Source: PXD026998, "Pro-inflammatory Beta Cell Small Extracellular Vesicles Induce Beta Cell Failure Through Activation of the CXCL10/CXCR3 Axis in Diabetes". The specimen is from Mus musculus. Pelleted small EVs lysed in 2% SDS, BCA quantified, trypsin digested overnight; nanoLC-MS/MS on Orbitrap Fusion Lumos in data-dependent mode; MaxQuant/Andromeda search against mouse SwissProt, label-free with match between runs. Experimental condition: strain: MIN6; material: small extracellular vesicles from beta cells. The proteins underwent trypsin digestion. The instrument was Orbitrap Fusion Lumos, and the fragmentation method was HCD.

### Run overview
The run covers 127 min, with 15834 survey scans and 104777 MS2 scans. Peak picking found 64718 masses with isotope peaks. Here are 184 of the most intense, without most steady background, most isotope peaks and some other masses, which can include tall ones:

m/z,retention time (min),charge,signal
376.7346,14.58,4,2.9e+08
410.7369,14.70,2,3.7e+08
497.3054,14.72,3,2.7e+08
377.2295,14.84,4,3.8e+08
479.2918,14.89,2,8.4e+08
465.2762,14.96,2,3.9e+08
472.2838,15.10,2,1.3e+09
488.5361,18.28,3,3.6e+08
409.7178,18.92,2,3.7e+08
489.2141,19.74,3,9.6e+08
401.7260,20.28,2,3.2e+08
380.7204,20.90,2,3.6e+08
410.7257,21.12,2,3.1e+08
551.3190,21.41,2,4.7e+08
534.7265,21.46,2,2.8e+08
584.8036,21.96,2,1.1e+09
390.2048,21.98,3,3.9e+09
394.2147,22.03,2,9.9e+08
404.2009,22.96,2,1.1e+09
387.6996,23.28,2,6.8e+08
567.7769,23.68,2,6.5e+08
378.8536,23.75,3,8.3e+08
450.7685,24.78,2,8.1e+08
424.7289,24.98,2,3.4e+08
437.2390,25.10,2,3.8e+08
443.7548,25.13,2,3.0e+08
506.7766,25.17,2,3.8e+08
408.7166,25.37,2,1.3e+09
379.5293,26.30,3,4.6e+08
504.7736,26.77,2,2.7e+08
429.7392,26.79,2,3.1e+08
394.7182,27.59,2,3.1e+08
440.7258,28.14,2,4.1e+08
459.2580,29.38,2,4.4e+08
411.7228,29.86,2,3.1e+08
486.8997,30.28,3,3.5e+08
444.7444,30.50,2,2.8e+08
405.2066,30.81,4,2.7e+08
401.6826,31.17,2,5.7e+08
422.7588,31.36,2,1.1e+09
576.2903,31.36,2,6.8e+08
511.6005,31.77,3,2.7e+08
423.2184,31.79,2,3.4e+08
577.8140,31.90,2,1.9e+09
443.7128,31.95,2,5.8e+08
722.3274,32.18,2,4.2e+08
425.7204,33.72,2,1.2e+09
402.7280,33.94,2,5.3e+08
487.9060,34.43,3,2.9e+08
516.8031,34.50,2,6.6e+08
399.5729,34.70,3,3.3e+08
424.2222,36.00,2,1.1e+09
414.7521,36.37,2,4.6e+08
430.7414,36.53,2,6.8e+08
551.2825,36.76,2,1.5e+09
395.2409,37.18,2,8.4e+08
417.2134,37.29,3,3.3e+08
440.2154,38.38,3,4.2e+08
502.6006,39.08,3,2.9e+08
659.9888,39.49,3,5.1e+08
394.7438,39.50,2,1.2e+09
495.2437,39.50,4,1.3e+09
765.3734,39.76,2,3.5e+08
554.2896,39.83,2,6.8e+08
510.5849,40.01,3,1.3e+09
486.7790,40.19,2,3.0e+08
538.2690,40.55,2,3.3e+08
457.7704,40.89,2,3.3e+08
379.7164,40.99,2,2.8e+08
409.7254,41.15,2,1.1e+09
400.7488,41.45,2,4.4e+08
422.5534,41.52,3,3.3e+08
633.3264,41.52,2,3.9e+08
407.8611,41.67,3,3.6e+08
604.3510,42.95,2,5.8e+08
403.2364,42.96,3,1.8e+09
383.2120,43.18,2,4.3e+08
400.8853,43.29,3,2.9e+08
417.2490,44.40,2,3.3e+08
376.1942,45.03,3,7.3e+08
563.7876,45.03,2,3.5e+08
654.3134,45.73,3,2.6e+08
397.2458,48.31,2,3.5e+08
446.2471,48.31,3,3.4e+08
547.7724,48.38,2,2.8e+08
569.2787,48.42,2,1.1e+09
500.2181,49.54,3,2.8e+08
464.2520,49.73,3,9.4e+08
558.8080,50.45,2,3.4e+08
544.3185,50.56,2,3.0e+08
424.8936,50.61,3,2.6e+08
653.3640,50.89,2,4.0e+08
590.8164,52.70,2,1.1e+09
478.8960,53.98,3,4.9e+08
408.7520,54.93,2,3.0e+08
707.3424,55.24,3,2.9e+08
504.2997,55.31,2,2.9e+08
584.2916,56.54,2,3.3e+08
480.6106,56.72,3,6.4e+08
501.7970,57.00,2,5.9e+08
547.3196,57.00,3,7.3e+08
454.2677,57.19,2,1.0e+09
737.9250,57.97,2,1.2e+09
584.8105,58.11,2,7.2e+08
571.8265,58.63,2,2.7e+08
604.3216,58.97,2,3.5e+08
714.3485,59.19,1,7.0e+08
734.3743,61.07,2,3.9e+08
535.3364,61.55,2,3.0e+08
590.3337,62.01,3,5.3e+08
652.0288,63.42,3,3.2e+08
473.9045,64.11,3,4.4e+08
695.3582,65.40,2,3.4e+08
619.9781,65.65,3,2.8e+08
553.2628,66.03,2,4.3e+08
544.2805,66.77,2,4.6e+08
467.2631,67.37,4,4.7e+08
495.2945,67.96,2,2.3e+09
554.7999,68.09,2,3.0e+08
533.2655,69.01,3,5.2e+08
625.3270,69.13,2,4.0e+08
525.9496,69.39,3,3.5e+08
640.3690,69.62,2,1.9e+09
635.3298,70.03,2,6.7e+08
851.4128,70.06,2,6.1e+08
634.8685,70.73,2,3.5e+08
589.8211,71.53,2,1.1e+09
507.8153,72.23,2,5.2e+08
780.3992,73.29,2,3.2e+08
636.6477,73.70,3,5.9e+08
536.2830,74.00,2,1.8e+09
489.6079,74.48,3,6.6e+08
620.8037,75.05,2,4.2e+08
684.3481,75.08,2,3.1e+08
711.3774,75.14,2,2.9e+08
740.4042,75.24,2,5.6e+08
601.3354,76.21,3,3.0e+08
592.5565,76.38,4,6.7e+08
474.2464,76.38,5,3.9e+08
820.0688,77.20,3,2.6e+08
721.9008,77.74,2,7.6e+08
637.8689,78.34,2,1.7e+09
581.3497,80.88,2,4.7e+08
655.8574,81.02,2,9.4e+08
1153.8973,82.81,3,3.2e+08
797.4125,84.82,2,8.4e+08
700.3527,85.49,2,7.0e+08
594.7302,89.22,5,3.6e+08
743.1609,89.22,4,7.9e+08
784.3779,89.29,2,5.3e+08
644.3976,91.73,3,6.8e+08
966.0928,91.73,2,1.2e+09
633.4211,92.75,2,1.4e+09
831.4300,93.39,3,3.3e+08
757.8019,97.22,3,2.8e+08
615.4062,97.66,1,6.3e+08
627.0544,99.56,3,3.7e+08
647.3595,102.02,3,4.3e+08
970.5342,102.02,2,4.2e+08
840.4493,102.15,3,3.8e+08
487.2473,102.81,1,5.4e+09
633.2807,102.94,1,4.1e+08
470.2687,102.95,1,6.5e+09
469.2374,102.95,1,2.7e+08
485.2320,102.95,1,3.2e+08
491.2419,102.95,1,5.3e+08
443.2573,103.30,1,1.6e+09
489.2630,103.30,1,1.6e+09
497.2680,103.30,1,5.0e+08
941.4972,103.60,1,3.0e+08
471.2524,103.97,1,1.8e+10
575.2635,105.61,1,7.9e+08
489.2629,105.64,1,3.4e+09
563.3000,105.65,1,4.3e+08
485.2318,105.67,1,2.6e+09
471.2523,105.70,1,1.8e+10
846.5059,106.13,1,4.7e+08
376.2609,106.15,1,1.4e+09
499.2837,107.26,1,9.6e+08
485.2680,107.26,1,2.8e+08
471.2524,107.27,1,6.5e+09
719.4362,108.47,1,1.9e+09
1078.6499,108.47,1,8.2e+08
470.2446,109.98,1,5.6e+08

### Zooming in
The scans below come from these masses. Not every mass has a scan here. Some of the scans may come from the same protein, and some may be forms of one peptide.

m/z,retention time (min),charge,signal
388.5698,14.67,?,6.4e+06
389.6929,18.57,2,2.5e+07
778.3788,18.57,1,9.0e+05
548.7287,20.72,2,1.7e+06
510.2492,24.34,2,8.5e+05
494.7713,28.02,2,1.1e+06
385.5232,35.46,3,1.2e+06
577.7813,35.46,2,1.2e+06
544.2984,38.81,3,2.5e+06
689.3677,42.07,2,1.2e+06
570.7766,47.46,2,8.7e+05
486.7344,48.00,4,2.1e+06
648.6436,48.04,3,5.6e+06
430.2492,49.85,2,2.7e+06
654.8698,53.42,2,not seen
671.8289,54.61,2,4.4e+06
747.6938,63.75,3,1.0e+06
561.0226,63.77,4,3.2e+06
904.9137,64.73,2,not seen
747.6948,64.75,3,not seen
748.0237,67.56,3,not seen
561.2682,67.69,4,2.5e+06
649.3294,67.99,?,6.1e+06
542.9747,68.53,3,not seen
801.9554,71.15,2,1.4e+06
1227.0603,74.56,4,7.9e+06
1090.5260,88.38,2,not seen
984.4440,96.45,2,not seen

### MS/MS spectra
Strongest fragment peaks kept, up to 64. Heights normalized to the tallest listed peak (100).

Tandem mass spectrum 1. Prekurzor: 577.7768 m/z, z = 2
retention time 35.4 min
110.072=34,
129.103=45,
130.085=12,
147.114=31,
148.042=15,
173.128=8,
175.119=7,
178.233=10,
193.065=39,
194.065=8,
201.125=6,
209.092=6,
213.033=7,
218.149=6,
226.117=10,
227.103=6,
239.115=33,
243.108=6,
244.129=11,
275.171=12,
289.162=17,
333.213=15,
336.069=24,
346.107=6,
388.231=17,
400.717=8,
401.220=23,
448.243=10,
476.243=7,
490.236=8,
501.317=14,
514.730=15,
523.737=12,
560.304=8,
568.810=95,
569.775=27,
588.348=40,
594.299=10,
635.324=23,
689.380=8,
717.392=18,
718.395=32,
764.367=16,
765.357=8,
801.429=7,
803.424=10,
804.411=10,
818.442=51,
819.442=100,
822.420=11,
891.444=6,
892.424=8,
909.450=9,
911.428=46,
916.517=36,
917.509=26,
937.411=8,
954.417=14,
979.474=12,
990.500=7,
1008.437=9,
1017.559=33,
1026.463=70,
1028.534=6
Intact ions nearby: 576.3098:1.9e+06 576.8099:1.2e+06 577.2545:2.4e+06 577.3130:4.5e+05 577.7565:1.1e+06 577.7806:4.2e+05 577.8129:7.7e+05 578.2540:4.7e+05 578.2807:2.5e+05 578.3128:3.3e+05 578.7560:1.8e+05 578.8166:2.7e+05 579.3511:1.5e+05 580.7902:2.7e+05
Interpretation: KDFESC[+57.0215]LGAK
Match confidence: 90%
Interpreted peaks:
ion	m/z
y9	1026.46
y8	911.43
y1-H2O	129.10
y1	147.11
y6	635.32
y7	764.37
y1-NH3	130.09
y3	275.17
b2	244.13
b2-H2O	226.12
b9	1008.44
b8	937.41
y2-NH3	201.13
b2-NH3	227.10
y2	218.15

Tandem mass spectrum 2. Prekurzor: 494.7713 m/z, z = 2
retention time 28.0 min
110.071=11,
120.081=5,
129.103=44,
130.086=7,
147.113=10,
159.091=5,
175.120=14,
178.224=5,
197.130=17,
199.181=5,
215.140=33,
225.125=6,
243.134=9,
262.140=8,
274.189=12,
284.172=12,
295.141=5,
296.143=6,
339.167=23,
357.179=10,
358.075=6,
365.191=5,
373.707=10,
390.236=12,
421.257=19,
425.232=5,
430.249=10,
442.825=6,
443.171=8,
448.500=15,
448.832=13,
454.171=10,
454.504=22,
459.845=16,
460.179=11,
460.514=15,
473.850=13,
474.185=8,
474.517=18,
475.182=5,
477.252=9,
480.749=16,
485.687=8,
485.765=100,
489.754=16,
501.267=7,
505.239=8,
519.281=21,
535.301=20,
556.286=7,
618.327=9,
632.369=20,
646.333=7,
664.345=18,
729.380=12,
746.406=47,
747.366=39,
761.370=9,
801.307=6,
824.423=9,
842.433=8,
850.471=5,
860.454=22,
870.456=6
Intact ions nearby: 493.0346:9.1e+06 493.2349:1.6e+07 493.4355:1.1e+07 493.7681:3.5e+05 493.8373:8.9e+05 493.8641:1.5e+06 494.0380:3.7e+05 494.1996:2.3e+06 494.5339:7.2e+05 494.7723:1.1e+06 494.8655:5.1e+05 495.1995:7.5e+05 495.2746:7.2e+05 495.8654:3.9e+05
Interpretation: ELNLEKDK
Match confidence: 99%
Interpreted peaks:
ion	m/z
precursor-H2O^2	485.77
y6	746.41
y1-H2O	129.10
a2	215.14
b3-H2O	339.17
y4	519.28
y5	632.37
y3	390.24
y6-NH3	729.38
b3	357.18
y7^2	430.25
y6^2	373.71
y1	147.11
b7-H2O	824.42
b2	243.13
y2	262.14
b7	842.43
y4-H2O	501.27
y1-NH3	130.09
b2-H2O	225.13
y6-NH3^2	365.19

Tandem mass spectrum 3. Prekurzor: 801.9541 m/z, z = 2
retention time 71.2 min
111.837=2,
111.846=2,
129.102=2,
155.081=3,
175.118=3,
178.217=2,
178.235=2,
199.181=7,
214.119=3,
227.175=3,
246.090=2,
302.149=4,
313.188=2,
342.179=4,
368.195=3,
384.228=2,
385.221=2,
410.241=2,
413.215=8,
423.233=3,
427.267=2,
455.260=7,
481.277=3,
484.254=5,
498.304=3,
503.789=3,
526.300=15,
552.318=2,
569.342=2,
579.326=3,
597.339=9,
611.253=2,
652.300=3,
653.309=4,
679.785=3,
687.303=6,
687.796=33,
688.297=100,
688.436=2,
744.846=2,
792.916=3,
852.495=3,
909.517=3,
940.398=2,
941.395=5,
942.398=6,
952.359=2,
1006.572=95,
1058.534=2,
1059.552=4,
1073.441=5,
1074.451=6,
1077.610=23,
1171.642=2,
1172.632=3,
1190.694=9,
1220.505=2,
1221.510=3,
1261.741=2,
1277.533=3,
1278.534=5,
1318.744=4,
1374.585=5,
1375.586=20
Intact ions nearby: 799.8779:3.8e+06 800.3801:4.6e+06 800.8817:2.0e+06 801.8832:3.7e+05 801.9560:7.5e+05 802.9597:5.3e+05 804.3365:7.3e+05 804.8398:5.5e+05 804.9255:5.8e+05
Interpretation: AAAAGALAPGPLPDLAAR
Match confidence: 99%
Interpreted peaks:
ion	m/z
y10	1006.57
y11	1077.61
b7	526.30
y12	1190.69
b8	597.34
b6	413.22
y9^2	455.26
b5	342.18
y14	1318.74
y9	909.52
y1	175.12
b3	214.12
y8	852.50
a7	498.30
b8-H2O	579.33
y10^2	503.79
a6	385.22
a8	569.34
int. AGAL	313.19
y13	1261.74

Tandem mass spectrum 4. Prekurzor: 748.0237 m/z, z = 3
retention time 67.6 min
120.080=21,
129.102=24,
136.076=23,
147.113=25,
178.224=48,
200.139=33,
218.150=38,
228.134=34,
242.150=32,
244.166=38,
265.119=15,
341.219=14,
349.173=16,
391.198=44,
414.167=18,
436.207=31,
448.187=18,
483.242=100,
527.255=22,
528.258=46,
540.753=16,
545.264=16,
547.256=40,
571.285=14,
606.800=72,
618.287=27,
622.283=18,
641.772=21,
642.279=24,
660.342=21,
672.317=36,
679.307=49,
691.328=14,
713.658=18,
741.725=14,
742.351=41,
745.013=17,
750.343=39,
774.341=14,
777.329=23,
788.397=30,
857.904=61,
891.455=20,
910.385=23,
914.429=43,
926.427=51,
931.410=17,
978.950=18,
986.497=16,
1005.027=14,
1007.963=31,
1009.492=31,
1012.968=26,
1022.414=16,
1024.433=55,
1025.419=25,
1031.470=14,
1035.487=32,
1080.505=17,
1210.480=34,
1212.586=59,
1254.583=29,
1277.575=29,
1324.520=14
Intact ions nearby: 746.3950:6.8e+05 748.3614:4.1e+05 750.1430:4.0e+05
Interpretation: NLYHSEAFSIN[+0.9840]FRDAEEAK
Match confidence: 80%
Interpreted peaks:
ion	m/z
y8^2	483.24
y15^2	857.90
y16^2	926.43
b4	528.26
b3	391.20
precursor-NH3^3	742.35
y2	218.15
b2	228.13
a2	200.14
y17^2	1007.96
b11	1277.58
b17^2	1012.97
y1	147.11
y1-H2O	129.10
immonium Y	136.08
immonium F	120.08
y9	1080.51
y9^2	540.75
b9-H2O	1031.47

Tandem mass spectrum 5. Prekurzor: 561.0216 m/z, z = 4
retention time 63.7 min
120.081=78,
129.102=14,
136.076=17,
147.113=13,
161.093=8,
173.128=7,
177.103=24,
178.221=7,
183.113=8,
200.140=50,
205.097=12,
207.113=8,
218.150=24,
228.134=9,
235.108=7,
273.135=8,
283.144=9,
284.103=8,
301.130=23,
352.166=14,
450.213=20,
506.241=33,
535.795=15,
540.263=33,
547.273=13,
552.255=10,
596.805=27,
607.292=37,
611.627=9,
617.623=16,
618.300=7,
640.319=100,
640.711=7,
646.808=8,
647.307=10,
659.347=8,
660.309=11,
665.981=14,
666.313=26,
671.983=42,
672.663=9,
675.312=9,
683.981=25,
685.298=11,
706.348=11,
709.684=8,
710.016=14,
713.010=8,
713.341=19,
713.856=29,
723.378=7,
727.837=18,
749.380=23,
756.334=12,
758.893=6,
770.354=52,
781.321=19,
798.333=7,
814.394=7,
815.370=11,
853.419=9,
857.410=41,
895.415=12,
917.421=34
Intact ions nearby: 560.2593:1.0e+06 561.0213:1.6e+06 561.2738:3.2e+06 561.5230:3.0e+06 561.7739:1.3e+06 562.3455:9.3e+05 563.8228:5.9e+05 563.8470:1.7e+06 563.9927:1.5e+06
Interpretation: NLYHSEAFSINFRDAEEAK
Match confidence: 99%
Interpreted peaks:
ion	m/z
y11^2	640.32
immonium F	120.08
a2	200.14
y17^3	671.98
y15^2	857.41
y16-NH3^2	917.42
y9^2	540.26
y12^2	713.86
y10^2	596.81
y2	218.15
y13^2	749.38
int. YH	301.13
immonium Y	136.08
y16^3	617.62
y18^3 13C	710.02
y1-H2O	129.10
y5	547.27
y1	147.11
b7	815.37
b2	228.13
b17^3	675.31
int. FS-CO	207.11
y18^3	709.68
int. YH-CO	273.14
int. FS	235.11
b7-NH3	798.33

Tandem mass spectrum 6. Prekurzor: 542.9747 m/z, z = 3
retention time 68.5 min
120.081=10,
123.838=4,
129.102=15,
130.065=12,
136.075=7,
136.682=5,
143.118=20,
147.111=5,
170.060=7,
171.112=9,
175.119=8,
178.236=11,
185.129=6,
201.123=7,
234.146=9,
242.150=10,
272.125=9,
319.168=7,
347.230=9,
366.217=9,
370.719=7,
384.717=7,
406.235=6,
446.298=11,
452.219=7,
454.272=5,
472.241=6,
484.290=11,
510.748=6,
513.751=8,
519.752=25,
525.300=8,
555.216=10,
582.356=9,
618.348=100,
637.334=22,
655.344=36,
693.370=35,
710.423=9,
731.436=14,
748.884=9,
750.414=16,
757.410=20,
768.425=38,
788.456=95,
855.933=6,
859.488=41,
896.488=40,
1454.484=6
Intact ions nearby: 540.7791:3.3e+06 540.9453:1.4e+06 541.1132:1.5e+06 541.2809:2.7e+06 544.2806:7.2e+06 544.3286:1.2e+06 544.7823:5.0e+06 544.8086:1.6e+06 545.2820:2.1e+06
Interpretation: GEKPVGSLAGIGDVLSK
Match confidence: 99%
Interpreted peaks:
ion	m/z
y6	618.35
y8	788.46
y9	859.49
b10	896.49
b8	768.43
b7	655.34
b7-H2O	637.33
int. GI-CO	143.12
b8-H2O	750.41
y1-H2O	129.10
y7	731.44
y4	446.30
int. LAG	242.15
y2	234.15
y3	347.23
y7^2	366.22
int. GDV	272.13
int. GI	171.11
b8^2	384.72
b7-H2O^2	319.17
int. SL	201.12
int. LA	185.13
y1	147.11

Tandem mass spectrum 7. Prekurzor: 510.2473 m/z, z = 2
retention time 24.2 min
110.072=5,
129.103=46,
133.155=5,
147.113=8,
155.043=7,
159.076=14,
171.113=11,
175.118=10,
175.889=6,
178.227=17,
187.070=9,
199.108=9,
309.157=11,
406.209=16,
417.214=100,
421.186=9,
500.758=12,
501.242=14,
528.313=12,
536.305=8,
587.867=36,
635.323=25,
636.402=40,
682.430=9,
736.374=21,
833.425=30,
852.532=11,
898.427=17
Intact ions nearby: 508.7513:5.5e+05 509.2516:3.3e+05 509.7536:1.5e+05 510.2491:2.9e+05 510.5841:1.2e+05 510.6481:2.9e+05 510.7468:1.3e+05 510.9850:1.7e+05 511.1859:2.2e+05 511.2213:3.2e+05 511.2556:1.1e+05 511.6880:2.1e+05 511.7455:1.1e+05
Interpretation: GEPTTLNC[+57.0215]K
Match confidence: 99%
Interpreted peaks:
ion	m/z
y7^2	417.21
y1-H2O	129.10
y7	833.43
y5	635.32
y6	736.37
precursor-H2O^2	501.24
a2	159.08
int. PT-CO	171.11
y5-H2O^2	309.16
b2	187.07
int. PT	199.11
y3	421.19
y1	147.11

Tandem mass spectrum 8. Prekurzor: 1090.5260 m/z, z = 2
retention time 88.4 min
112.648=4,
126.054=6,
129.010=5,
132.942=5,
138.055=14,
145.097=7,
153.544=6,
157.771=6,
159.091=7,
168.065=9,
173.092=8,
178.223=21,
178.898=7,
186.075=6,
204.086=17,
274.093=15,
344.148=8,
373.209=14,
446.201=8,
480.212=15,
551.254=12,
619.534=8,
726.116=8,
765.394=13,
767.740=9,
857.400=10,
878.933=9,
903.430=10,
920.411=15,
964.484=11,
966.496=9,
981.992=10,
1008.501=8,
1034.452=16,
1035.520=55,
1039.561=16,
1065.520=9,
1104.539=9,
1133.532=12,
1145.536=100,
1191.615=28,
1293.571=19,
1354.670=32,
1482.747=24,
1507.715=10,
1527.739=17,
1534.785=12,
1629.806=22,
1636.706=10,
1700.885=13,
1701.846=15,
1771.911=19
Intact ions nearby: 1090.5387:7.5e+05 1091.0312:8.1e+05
Interpretation: SSAYAAFQYRPPSTWLTAY
Match confidence: 99%
Interpreted peaks:
ion	m/z
b10	1145.54
y9	1035.52
y11	1354.67
y10	1191.62
y12	1482.75
y13	1629.81
y15	1771.91
b14	1527.74
b5	480.21
y14	1700.89
b6	551.25
b17^2	964.48
b15^2	857.40
int. TA	173.09
int. TA-CO	145.10
immonium W	159.09

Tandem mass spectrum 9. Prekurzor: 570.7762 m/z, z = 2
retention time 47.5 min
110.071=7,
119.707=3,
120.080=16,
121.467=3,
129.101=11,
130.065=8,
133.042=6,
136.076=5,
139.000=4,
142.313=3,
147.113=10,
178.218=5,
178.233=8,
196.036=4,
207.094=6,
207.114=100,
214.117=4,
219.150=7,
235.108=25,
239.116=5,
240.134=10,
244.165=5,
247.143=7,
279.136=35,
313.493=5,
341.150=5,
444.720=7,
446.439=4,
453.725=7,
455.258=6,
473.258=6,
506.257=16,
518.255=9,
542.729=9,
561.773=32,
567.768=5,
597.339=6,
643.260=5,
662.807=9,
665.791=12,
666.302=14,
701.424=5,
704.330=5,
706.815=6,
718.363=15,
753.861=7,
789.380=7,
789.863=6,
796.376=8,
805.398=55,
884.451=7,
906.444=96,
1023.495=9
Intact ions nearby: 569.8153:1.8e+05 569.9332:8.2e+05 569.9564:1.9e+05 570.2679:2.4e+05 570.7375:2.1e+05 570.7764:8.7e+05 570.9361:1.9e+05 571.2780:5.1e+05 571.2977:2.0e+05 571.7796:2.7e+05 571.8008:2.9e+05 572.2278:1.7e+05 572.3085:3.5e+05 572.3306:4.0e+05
Interpretation: SFTSEDDLVK
Match confidence: 60%
Interpreted peaks:
ion	m/z
a2	207.11
y8	906.44
y7	805.40
precursor-H2O^2	561.77
b2	235.11
immonium F	120.08
y6	718.36
y1-H2O	129.10
y1	147.11
y9-H2O^2	518.26
y8^2	453.73
y8-H2O^2	444.72

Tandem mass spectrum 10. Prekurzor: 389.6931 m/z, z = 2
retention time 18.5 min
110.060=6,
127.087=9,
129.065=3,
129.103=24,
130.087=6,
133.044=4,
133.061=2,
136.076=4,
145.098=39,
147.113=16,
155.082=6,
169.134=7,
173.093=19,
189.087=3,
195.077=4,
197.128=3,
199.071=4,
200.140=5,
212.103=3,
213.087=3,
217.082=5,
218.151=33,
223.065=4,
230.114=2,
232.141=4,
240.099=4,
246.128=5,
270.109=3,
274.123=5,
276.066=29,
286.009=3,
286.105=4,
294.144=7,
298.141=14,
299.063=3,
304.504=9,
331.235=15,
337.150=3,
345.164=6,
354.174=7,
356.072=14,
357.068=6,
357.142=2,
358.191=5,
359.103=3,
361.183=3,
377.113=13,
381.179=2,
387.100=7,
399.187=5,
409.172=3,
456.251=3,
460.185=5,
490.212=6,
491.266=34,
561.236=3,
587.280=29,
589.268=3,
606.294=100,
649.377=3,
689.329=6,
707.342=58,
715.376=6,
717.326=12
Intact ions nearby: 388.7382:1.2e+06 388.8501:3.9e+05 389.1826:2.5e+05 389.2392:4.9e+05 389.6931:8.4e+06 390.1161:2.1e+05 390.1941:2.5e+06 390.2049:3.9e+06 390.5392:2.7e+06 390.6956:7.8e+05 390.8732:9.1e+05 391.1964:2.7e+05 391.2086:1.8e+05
Interpretation: ATDC[+57.0215]IAK
Match confidence: 99%
Interpreted peaks:
ion	m/z
y5	606.29
y6	707.34
a2	145.10
y4	491.27
y2	218.15
int. DC[+57.0215]	276.07
y1-H2O	129.10
b2	173.09
y1	147.11
y3	331.24
int. TDC[+57.0215]	377.11
y6^2	354.17
y6-H2O	689.33
y1-NH3	130.09
b2-H2O	155.08
int. DC[+57.0215]IA	460.19
int. C[+57.0215]I-CO	246.13
int. TD	217.08
int. C[+57.0215]I	274.12
y2-H2O	200.14
immonium C(cam)	133.04
int. TD-H2O	199.07
y5-NH3	589.27
int. TD-CO	189.09
int. TDC[+57.0215]-H2O	359.10
b3-H2O	270.11
b5	561.24
precursor-NH3^2	381.18

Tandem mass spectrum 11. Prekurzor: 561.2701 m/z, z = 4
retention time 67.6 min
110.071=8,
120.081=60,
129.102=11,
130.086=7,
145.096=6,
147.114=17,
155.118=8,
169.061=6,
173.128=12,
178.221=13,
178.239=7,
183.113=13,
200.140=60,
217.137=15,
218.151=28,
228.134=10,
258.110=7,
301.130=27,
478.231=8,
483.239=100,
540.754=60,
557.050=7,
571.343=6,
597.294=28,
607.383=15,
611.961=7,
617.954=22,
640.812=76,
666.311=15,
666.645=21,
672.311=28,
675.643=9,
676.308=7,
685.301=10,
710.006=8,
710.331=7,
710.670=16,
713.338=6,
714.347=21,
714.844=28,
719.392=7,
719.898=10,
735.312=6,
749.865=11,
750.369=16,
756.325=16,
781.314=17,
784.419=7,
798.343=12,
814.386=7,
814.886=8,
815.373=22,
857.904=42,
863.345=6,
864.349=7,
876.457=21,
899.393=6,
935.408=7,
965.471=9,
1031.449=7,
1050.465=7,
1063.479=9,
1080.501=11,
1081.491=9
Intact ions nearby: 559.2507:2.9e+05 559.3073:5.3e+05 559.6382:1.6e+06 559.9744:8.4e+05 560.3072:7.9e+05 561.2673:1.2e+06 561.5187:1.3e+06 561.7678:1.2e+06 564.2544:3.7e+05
Compared with scan 5, the neutral mass is about 0.99 Da heavier. The peaks in common include scan 5's b2, b7, y1 and y2. Moved by the same mass, divided by the ion's charge: that scan's b17^3 to 675.64, y9^2 to 540.75, y10^2 to 597.29, y11^2 to 640.81, y12^2 to 714.35.
Interpretation: NLYHSEAFSIN[+0.9840]FRDAEEAK
Match confidence: 99%
Interpreted peaks:
ion	m/z
y8^2	483.24
y11^2	640.81
a2	200.14
y9^2	540.75
immonium F	120.08
y15^2	857.90
y2	218.15
y10^2	597.29
y12^2 13C	714.84
y17^3	672.31
int. YH	301.13
y16^3	617.95
b7	815.37
y12^2	714.35
y1	147.11
y13^2 13C	750.37
b7-NH3	798.34
y13^2	749.87
y1-H2O	129.10
y9	1080.50
b2	228.13
b17^3	675.64
y9-NH3	1063.48
y8	965.47
y18^3	710.01
immonium H	110.07
y14^2 13C	814.89
y1-NH3	130.09
y14^2	814.39

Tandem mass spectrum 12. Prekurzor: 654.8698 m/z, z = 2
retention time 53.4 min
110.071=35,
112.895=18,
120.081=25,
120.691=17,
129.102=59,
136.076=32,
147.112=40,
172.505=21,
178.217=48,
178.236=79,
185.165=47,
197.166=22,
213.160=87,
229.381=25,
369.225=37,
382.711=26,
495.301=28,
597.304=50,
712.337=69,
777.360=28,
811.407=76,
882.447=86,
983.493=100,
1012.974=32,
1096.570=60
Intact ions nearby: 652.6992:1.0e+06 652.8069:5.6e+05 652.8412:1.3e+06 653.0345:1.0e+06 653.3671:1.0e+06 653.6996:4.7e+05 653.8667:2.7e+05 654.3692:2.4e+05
Interpretation: LVLTAVDGGNPPR
Match confidence: 99%
Interpreted peaks:
ion	m/z
y10	983.49
b2	213.16
y9	882.45
y8	811.41
y7	712.34
y11	1096.57
y6	597.30
a2	185.17
y3	369.23

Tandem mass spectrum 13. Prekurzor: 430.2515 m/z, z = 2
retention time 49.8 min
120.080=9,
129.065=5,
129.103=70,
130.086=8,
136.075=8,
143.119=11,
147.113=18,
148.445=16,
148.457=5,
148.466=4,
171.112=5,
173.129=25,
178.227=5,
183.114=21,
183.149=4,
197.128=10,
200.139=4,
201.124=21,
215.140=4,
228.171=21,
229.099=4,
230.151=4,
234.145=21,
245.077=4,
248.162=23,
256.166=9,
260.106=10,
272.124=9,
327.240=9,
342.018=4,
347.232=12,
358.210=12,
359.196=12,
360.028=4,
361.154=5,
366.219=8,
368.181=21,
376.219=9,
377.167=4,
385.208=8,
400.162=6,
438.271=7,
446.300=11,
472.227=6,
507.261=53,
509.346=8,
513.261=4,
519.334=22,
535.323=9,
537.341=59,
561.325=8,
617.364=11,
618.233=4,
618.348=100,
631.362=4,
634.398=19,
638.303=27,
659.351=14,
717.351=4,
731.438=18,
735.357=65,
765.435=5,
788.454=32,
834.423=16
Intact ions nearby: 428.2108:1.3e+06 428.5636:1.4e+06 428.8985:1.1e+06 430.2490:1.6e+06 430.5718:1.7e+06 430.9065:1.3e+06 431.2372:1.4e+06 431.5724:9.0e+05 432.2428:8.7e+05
Compared with scan 6, this peptide measures about 767.41 Da lighter. Shared peaks include scan 6's y1, y2, y3, y4, y6, y7, y7^2 and y8.
Interpretation: AGIGDVLSK
Match confidence: 90%
Interpreted peaks:
ion	m/z
y6	618.35
y1-H2O	129.10
y8	788.45
y2	234.15
y1	147.11
y7	731.44
y3	347.23
y4	446.30
int. GDV	272.12
y5	561.33
y1-NH3	130.09
int. IGDV	385.21
y7^2	366.22
b2	129.07
y4-NH3^2	215.14
b6	513.26

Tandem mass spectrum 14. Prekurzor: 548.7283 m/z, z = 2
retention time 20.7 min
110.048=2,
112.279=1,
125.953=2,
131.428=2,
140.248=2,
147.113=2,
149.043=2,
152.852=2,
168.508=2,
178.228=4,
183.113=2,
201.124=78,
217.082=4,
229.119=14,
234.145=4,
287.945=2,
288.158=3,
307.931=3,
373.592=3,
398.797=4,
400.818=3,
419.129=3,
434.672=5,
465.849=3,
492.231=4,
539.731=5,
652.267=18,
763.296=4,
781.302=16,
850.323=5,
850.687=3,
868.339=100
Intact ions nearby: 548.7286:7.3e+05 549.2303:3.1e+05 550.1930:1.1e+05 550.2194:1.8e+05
Interpretation: DLSEC[+57.0215]EESK
Match confidence: 99%
Interpreted peaks:
ion	m/z
y7	868.34
a2	201.12
y5	652.27
y6	781.30
b2	229.12
y7^2	434.67
y7-H2O	850.32
precursor-H2O^2	539.73
y2	234.15
int. SE	217.08
y4	492.23
y6-H2O	763.30
a3	288.16
y1	147.11

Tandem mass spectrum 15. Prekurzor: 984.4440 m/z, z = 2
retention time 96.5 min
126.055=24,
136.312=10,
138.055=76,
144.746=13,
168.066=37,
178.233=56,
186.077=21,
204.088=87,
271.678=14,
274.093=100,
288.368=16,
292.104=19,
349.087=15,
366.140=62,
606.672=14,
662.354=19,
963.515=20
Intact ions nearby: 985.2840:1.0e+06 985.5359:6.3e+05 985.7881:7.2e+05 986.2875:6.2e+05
Interpretation: no reliable match

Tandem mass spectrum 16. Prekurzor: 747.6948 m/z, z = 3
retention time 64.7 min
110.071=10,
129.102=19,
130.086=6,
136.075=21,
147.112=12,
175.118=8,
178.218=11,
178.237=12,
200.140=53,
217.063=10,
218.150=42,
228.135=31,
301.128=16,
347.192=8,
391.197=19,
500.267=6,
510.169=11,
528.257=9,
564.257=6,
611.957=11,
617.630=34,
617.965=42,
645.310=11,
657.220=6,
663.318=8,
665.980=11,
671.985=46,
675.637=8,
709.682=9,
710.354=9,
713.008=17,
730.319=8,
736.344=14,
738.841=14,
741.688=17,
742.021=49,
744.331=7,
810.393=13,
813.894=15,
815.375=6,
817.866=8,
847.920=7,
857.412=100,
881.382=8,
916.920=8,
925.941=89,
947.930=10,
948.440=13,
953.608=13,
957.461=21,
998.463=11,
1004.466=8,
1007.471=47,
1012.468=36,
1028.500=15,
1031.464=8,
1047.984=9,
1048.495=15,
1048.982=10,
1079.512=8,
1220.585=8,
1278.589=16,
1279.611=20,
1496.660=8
Same neutral mass as scan 5, in a different charge state. Recurring here: that scan's b2, b7, y1, y2, y15^2, y16^3, y17^3 and y18^3.
Interpretation: NLYHSEAFSINFRDAEEAK
Match confidence: 99%
Interpreted peaks:
ion	m/z
y15^2	857.41
y16^2	925.94
a2	200.14
precursor-NH3^3	742.02
y17^2	1007.47
y17^3	671.99
y2	218.15
y16^3 13C	617.97
b17^2	1012.47
y16^3	617.63
b2	228.14
immonium Y	136.08
y11	1279.61
b3	391.20
y1-H2O	129.10
precursor-H2O^3	741.69
int. YH	301.13
y14^2	813.89
b18^2 13C	1048.50
y8-NH3	948.44
y1	147.11
y17-H2O^2	998.46
immonium H	110.07
b16^2	947.93
b4	528.26
y18^3	709.68
b18^2	1047.98
y16-H2O^2	916.92
y3	347.19
b9-H2O	1031.46
y9	1079.51
b6	744.33
b7	815.38
y1-NH3	130.09

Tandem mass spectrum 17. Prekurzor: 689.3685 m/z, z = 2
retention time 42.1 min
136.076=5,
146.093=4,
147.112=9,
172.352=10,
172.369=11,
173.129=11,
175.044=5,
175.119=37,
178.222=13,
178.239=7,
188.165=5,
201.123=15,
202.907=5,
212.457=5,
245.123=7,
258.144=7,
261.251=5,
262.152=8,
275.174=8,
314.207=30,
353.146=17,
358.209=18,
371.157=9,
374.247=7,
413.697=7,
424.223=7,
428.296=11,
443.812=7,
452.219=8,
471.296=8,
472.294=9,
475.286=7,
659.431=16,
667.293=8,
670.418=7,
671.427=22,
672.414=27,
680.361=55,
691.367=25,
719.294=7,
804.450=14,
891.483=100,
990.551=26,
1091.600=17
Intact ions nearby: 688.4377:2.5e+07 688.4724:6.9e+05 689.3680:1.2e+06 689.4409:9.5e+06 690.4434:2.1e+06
Interpretation: QGTTVSLSETVQK
Match confidence: 99%
Interpreted peaks:
ion	m/z
y8	891.48
precursor-H2O^2	680.36
y9	990.55
y6	691.37
y10	1091.60
int. TV	201.12
y7	804.45
int. TV-CO	173.13
y1	147.11
b4-NH3	371.16
y2	275.17
y2-NH3	258.14
y4	475.29

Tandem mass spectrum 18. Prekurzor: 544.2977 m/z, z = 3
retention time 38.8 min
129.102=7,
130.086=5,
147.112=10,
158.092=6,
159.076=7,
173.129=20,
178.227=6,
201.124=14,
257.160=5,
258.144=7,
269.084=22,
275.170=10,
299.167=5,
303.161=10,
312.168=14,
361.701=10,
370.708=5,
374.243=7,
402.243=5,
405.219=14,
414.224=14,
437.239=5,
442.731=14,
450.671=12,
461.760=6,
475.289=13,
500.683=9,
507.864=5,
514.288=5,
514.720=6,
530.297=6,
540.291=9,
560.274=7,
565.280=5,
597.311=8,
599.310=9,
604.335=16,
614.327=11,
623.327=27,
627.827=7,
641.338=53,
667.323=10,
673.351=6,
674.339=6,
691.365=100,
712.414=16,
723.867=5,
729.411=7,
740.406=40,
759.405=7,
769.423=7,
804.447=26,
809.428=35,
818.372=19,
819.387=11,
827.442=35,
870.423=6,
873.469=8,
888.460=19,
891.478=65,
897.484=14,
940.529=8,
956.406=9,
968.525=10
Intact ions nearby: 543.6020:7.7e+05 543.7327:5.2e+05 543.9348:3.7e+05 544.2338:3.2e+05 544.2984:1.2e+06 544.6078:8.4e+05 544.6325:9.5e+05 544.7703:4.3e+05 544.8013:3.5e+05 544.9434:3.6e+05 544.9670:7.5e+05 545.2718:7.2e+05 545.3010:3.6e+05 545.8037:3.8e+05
Compared with scan 17, this peptide measures about 253.15 Da heavier. Recurring here: that scan's y1, y2, y4, y6, y7 and y8.
Interpretation: RPQGTTVSLSETVQK
Match confidence: 99%
Interpreted peaks:
ion	m/z
y6	691.37
y8	891.48
b6	641.34
b7	740.41
b8	827.44
b8-H2O	809.43
b6-H2O	623.33
y7	804.45
int. TV-CO	173.13
a7	712.41
y5	604.34
int. TV	201.12
b6-H2O^2	312.17
b8-H2O^2	405.22
b8^2	414.22
y4	475.29
y2	275.17
y1	147.11
b7-H2O^2	361.70
b5	540.29
y8-H2O	873.47
b9	940.53
y2-NH3	258.14
y3	374.24
y1-H2O	129.10
int. GT	159.08
y6-NH3	674.34
b9-H2O^2	461.76
y6-H2O	673.35
y1-NH3	130.09
b7^2	370.71
y8-H2O^2	437.24
y2-H2O	257.16
b10^2	514.29

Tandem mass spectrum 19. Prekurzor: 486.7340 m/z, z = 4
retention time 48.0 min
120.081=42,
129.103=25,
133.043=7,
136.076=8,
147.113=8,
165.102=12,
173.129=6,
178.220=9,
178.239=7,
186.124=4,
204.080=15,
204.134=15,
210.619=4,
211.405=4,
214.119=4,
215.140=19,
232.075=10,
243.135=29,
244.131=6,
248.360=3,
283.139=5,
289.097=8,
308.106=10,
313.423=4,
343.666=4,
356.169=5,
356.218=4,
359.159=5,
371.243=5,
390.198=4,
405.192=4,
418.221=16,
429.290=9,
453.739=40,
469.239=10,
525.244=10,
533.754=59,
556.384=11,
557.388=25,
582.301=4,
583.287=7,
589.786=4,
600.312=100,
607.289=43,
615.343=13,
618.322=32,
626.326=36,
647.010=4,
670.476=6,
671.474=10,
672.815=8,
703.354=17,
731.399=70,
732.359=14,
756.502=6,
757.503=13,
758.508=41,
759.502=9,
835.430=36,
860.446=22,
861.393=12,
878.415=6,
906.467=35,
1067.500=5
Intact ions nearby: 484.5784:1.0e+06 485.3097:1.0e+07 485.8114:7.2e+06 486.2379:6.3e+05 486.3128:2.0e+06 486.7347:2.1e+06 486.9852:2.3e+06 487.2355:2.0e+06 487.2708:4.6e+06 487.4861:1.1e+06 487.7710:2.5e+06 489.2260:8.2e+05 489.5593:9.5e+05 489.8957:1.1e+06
Interpretation: RITDNMFC[+57.0215]AGYKPGEGK
Match confidence: 99%
Interpreted peaks:
ion	m/z
b5	600.31
y10^2	533.75
y11^2	607.29
immonium F	120.08
y9^2	453.74
y8	835.43
y9	906.47
y1-H2O	129.10
int. IT	215.14
y8^2	418.22
y2	204.13
int. C[+57.0215]A-CO	204.08
y6	615.34
b7-NH3	861.39
y10-NH3^2	525.24
int. FC[+57.0215]	308.11
b4-NH3	469.24
int. C[+57.0215]A	232.08
int. C[+57.0215]AG	289.10
immonium Y	136.08
y1	147.11
y12^2	672.82
immonium C(cam)	133.04
b5-NH3	583.29
y5^2	244.13
b7	878.42
y10^3	356.17
b3	371.24
y4	390.20
b5-H2O	582.30
y11^3	405.19
b3^2	186.12

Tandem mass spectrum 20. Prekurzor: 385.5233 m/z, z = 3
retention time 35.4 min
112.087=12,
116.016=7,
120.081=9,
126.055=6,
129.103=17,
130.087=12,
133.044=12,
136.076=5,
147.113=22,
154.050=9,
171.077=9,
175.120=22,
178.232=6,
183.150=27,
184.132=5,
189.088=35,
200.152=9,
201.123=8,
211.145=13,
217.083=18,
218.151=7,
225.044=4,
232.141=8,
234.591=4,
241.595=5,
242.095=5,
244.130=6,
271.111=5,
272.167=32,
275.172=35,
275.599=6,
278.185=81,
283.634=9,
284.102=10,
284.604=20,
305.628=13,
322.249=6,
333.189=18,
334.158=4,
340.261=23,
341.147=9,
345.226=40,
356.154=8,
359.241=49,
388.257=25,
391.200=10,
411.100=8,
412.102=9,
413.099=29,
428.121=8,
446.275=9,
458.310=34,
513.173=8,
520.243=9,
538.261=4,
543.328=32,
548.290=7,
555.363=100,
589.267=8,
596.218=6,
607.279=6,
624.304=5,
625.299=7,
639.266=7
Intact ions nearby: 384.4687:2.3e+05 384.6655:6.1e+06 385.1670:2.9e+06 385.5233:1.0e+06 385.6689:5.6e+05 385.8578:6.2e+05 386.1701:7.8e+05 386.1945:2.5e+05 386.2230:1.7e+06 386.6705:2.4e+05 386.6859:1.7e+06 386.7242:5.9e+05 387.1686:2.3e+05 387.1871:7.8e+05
The same neutral mass as scan 1, at another charge and at about the same time. Recurring here: that scan's b2, y1, y2 and y3.
Interpretation: KDFESC[+57.0215]LGAK
Match confidence: 99%
Interpreted peaks:
ion	m/z
y3	275.17
y4	388.26
y1	147.11
y1-H2O	129.10
y1-NH3	130.09
immonium C(cam)	133.04
b3	391.20
b4	520.24
immonium F	120.08
y2-NH3	201.12
b5-H2O	589.27
y2	218.15
y5	548.29
b2	244.13
b5	607.28

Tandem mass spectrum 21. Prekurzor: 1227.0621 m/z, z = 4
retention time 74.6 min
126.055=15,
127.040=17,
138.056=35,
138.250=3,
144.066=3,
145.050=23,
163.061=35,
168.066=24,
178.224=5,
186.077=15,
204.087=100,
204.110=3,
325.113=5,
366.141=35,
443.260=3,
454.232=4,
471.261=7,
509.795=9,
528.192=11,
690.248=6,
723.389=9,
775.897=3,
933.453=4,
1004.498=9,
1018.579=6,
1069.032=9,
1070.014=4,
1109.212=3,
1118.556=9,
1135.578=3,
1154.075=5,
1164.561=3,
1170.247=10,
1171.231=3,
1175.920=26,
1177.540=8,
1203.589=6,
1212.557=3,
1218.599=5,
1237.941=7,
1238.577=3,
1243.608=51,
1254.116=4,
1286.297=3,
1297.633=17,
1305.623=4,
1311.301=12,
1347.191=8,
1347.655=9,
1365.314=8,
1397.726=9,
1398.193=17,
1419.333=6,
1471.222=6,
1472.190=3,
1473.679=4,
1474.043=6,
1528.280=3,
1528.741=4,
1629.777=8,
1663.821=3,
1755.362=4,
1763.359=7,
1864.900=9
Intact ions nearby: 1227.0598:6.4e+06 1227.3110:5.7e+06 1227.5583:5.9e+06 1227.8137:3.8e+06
Interpretation: SLGNVN[+1378.4757]FTVSAEAVESQELC[+57.0215]GSEVPVVPEHGRK as its M+1 isotope
Match confidence: 90%
Interpreted peaks:
ion	m/z
oxonium HexNAc	204.09
Y1^3	1243.61
oxonium HexNAc fragment	138.06
oxonium HexHexNAc	366.14
Y0^3	1175.92
oxonium HexNAc-2H2O	168.07
y24^2	1297.63
oxonium HexNAc-H2O	186.08
Y2^3	1311.30
oxonium Hex2HexNAc	528.19
y18^2	1004.50
y19^2	1069.03
Y1^2	1864.90
y9^2	509.80
y6	723.39
y20^2	1118.56
Y3^3	1365.31
Y0^2	1763.36
b5	471.26
Y4^3	1419.33
y9	1018.58
y27^2	1471.22
y22^2	1218.60
y21^2	1154.08
b5-NH3	454.23
y23^2	1254.12
a5	443.26
y31^3	1109.21
oxonium HexNAc fragment	144.07
y14^2	775.90

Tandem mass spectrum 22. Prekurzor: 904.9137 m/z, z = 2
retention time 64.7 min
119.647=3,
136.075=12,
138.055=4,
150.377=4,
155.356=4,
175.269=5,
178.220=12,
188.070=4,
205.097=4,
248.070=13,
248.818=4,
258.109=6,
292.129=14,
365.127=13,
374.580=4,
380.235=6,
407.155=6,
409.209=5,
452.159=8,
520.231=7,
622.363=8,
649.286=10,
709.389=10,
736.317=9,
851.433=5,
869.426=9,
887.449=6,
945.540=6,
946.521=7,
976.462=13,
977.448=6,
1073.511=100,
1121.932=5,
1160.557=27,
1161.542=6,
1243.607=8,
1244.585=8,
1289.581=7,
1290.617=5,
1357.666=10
Interpretation: LDYQESPPGKEISC[+57.0215]W
Match confidence: 99%
Interpreted peaks:
ion	m/z
y9	1073.51
y10	1160.56
int. YQ	292.13
y8	976.46
int. SC[+57.0215]	248.07
y2	365.13
immonium Y	136.08
b5	649.29
b12	1357.67
b6	736.32
y3	452.16
b11	1244.59
b4	520.23
y11	1289.58
int. DYQ	407.16
int. QE	258.11
y1	205.10

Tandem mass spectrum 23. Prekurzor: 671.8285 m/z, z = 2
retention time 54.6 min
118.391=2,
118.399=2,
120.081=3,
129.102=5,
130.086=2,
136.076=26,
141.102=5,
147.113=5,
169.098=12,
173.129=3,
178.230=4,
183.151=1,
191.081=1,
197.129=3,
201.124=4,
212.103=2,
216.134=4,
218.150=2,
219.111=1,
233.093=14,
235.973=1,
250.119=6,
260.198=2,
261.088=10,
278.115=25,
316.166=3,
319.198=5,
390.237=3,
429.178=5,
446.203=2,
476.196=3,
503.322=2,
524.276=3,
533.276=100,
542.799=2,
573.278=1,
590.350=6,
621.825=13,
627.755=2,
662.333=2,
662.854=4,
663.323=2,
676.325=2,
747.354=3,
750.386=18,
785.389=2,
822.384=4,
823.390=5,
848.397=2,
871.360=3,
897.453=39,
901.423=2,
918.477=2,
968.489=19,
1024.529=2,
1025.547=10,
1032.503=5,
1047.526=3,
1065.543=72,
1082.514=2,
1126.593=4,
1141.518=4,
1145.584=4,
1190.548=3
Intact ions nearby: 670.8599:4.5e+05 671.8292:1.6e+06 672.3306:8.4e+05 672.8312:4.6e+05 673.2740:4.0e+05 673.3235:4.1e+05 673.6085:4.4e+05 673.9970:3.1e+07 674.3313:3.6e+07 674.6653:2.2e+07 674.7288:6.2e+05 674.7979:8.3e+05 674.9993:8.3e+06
Interpretation: YNPAFC[+57.0215]SLATAK
Match confidence: 99%
Interpreted peaks:
ion	m/z
y10^2	533.28
y10	1065.54
y8	897.45
immonium Y	136.08
b2	278.12
y9	968.49
y7	750.39
int. PA	169.10
b2-NH3	261.09
a2	250.12
y6	590.35
int. PA-CO	141.10
y1	147.11
y1-H2O	129.10
b4-NH3	429.18
y3	319.20
y2-NH3	201.12
immonium F	120.08
int. PAF	316.17
y4	390.24
y10-H2O^2	524.28
y10-H2O	1047.53
int. PAFC[+57.0215]	476.20
y2	218.15
int. NP	212.10
b4	446.20
precursor-NH3^2	663.32
y5	503.32
y1-NH3	130.09

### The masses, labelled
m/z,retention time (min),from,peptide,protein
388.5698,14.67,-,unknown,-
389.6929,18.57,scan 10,ATDC[+57.0215]IAK,-
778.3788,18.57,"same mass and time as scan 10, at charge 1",ATDC[+57.0215]IAK,-
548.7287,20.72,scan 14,DLSEC[+57.0215]EESK,Glp1r
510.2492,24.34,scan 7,GEPTTLNC[+57.0215]K,Robo2
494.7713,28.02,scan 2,ELNLEKDK,-
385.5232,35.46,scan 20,KDFESC[+57.0215]LGAK,-
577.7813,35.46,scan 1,KDFESC[+57.0215]LGAK,-
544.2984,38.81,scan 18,RPQGTTVSLSETVQK,Glp1r
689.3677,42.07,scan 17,QGTTVSLSETVQK,Glp1r
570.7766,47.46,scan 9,SFTSEDDLVK (uncertain),"Ap3b1, if the peptide is right"
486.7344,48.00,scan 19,RITDNMFC[+57.0215]AGYKPGEGK,-
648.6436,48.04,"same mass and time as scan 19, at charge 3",RITDNMFC[+57.0215]AGYKPGEGK,-
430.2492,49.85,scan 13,AGIGDVLSK,Banf1
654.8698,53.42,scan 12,LVLTAVDGGNPPR,Pcdhgc4
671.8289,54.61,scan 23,YNPAFC[+57.0215]SLATAK,-
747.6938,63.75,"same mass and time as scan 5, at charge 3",NLYHSEAFSINFRDAEEAK,-
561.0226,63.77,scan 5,NLYHSEAFSINFRDAEEAK,-
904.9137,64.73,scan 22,LDYQESPPGKEISC[+57.0215]W,-
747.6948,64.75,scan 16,NLYHSEAFSINFRDAEEAK,-
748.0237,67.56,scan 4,NLYHSEAFSIN[+0.9840]FRDAEEAK (uncertain),-
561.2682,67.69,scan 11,NLYHSEAFSIN[+0.9840]FRDAEEAK,-
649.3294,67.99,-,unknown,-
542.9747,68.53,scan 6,GEKPVGSLAGIGDVLSK,Banf1
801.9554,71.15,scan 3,AAAAGALAPGPLPDLAAR,Uap1l1
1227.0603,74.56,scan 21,SLGNVN[+1378.4757]FTVSAEAVESQELC[+57.0215]GSEVPVVPEHGRK as its M+1 isotope,-
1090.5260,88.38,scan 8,SSAYAAFQYRPPSTWLTAY,-
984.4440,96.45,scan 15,unknown,-

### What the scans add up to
- Scans 6 and 13: 2 peptides of Barrier-to-autointegration factor (Banf1, O54962). These scans cover residues 16-32 of its 89 residues.
- Scans 14, 17 and 18: 3 peptides of Glucagon-like peptide 1 receptor (Glp1r, O35659). These scans cover residues 24-38 and 122-130 of its 463 residues.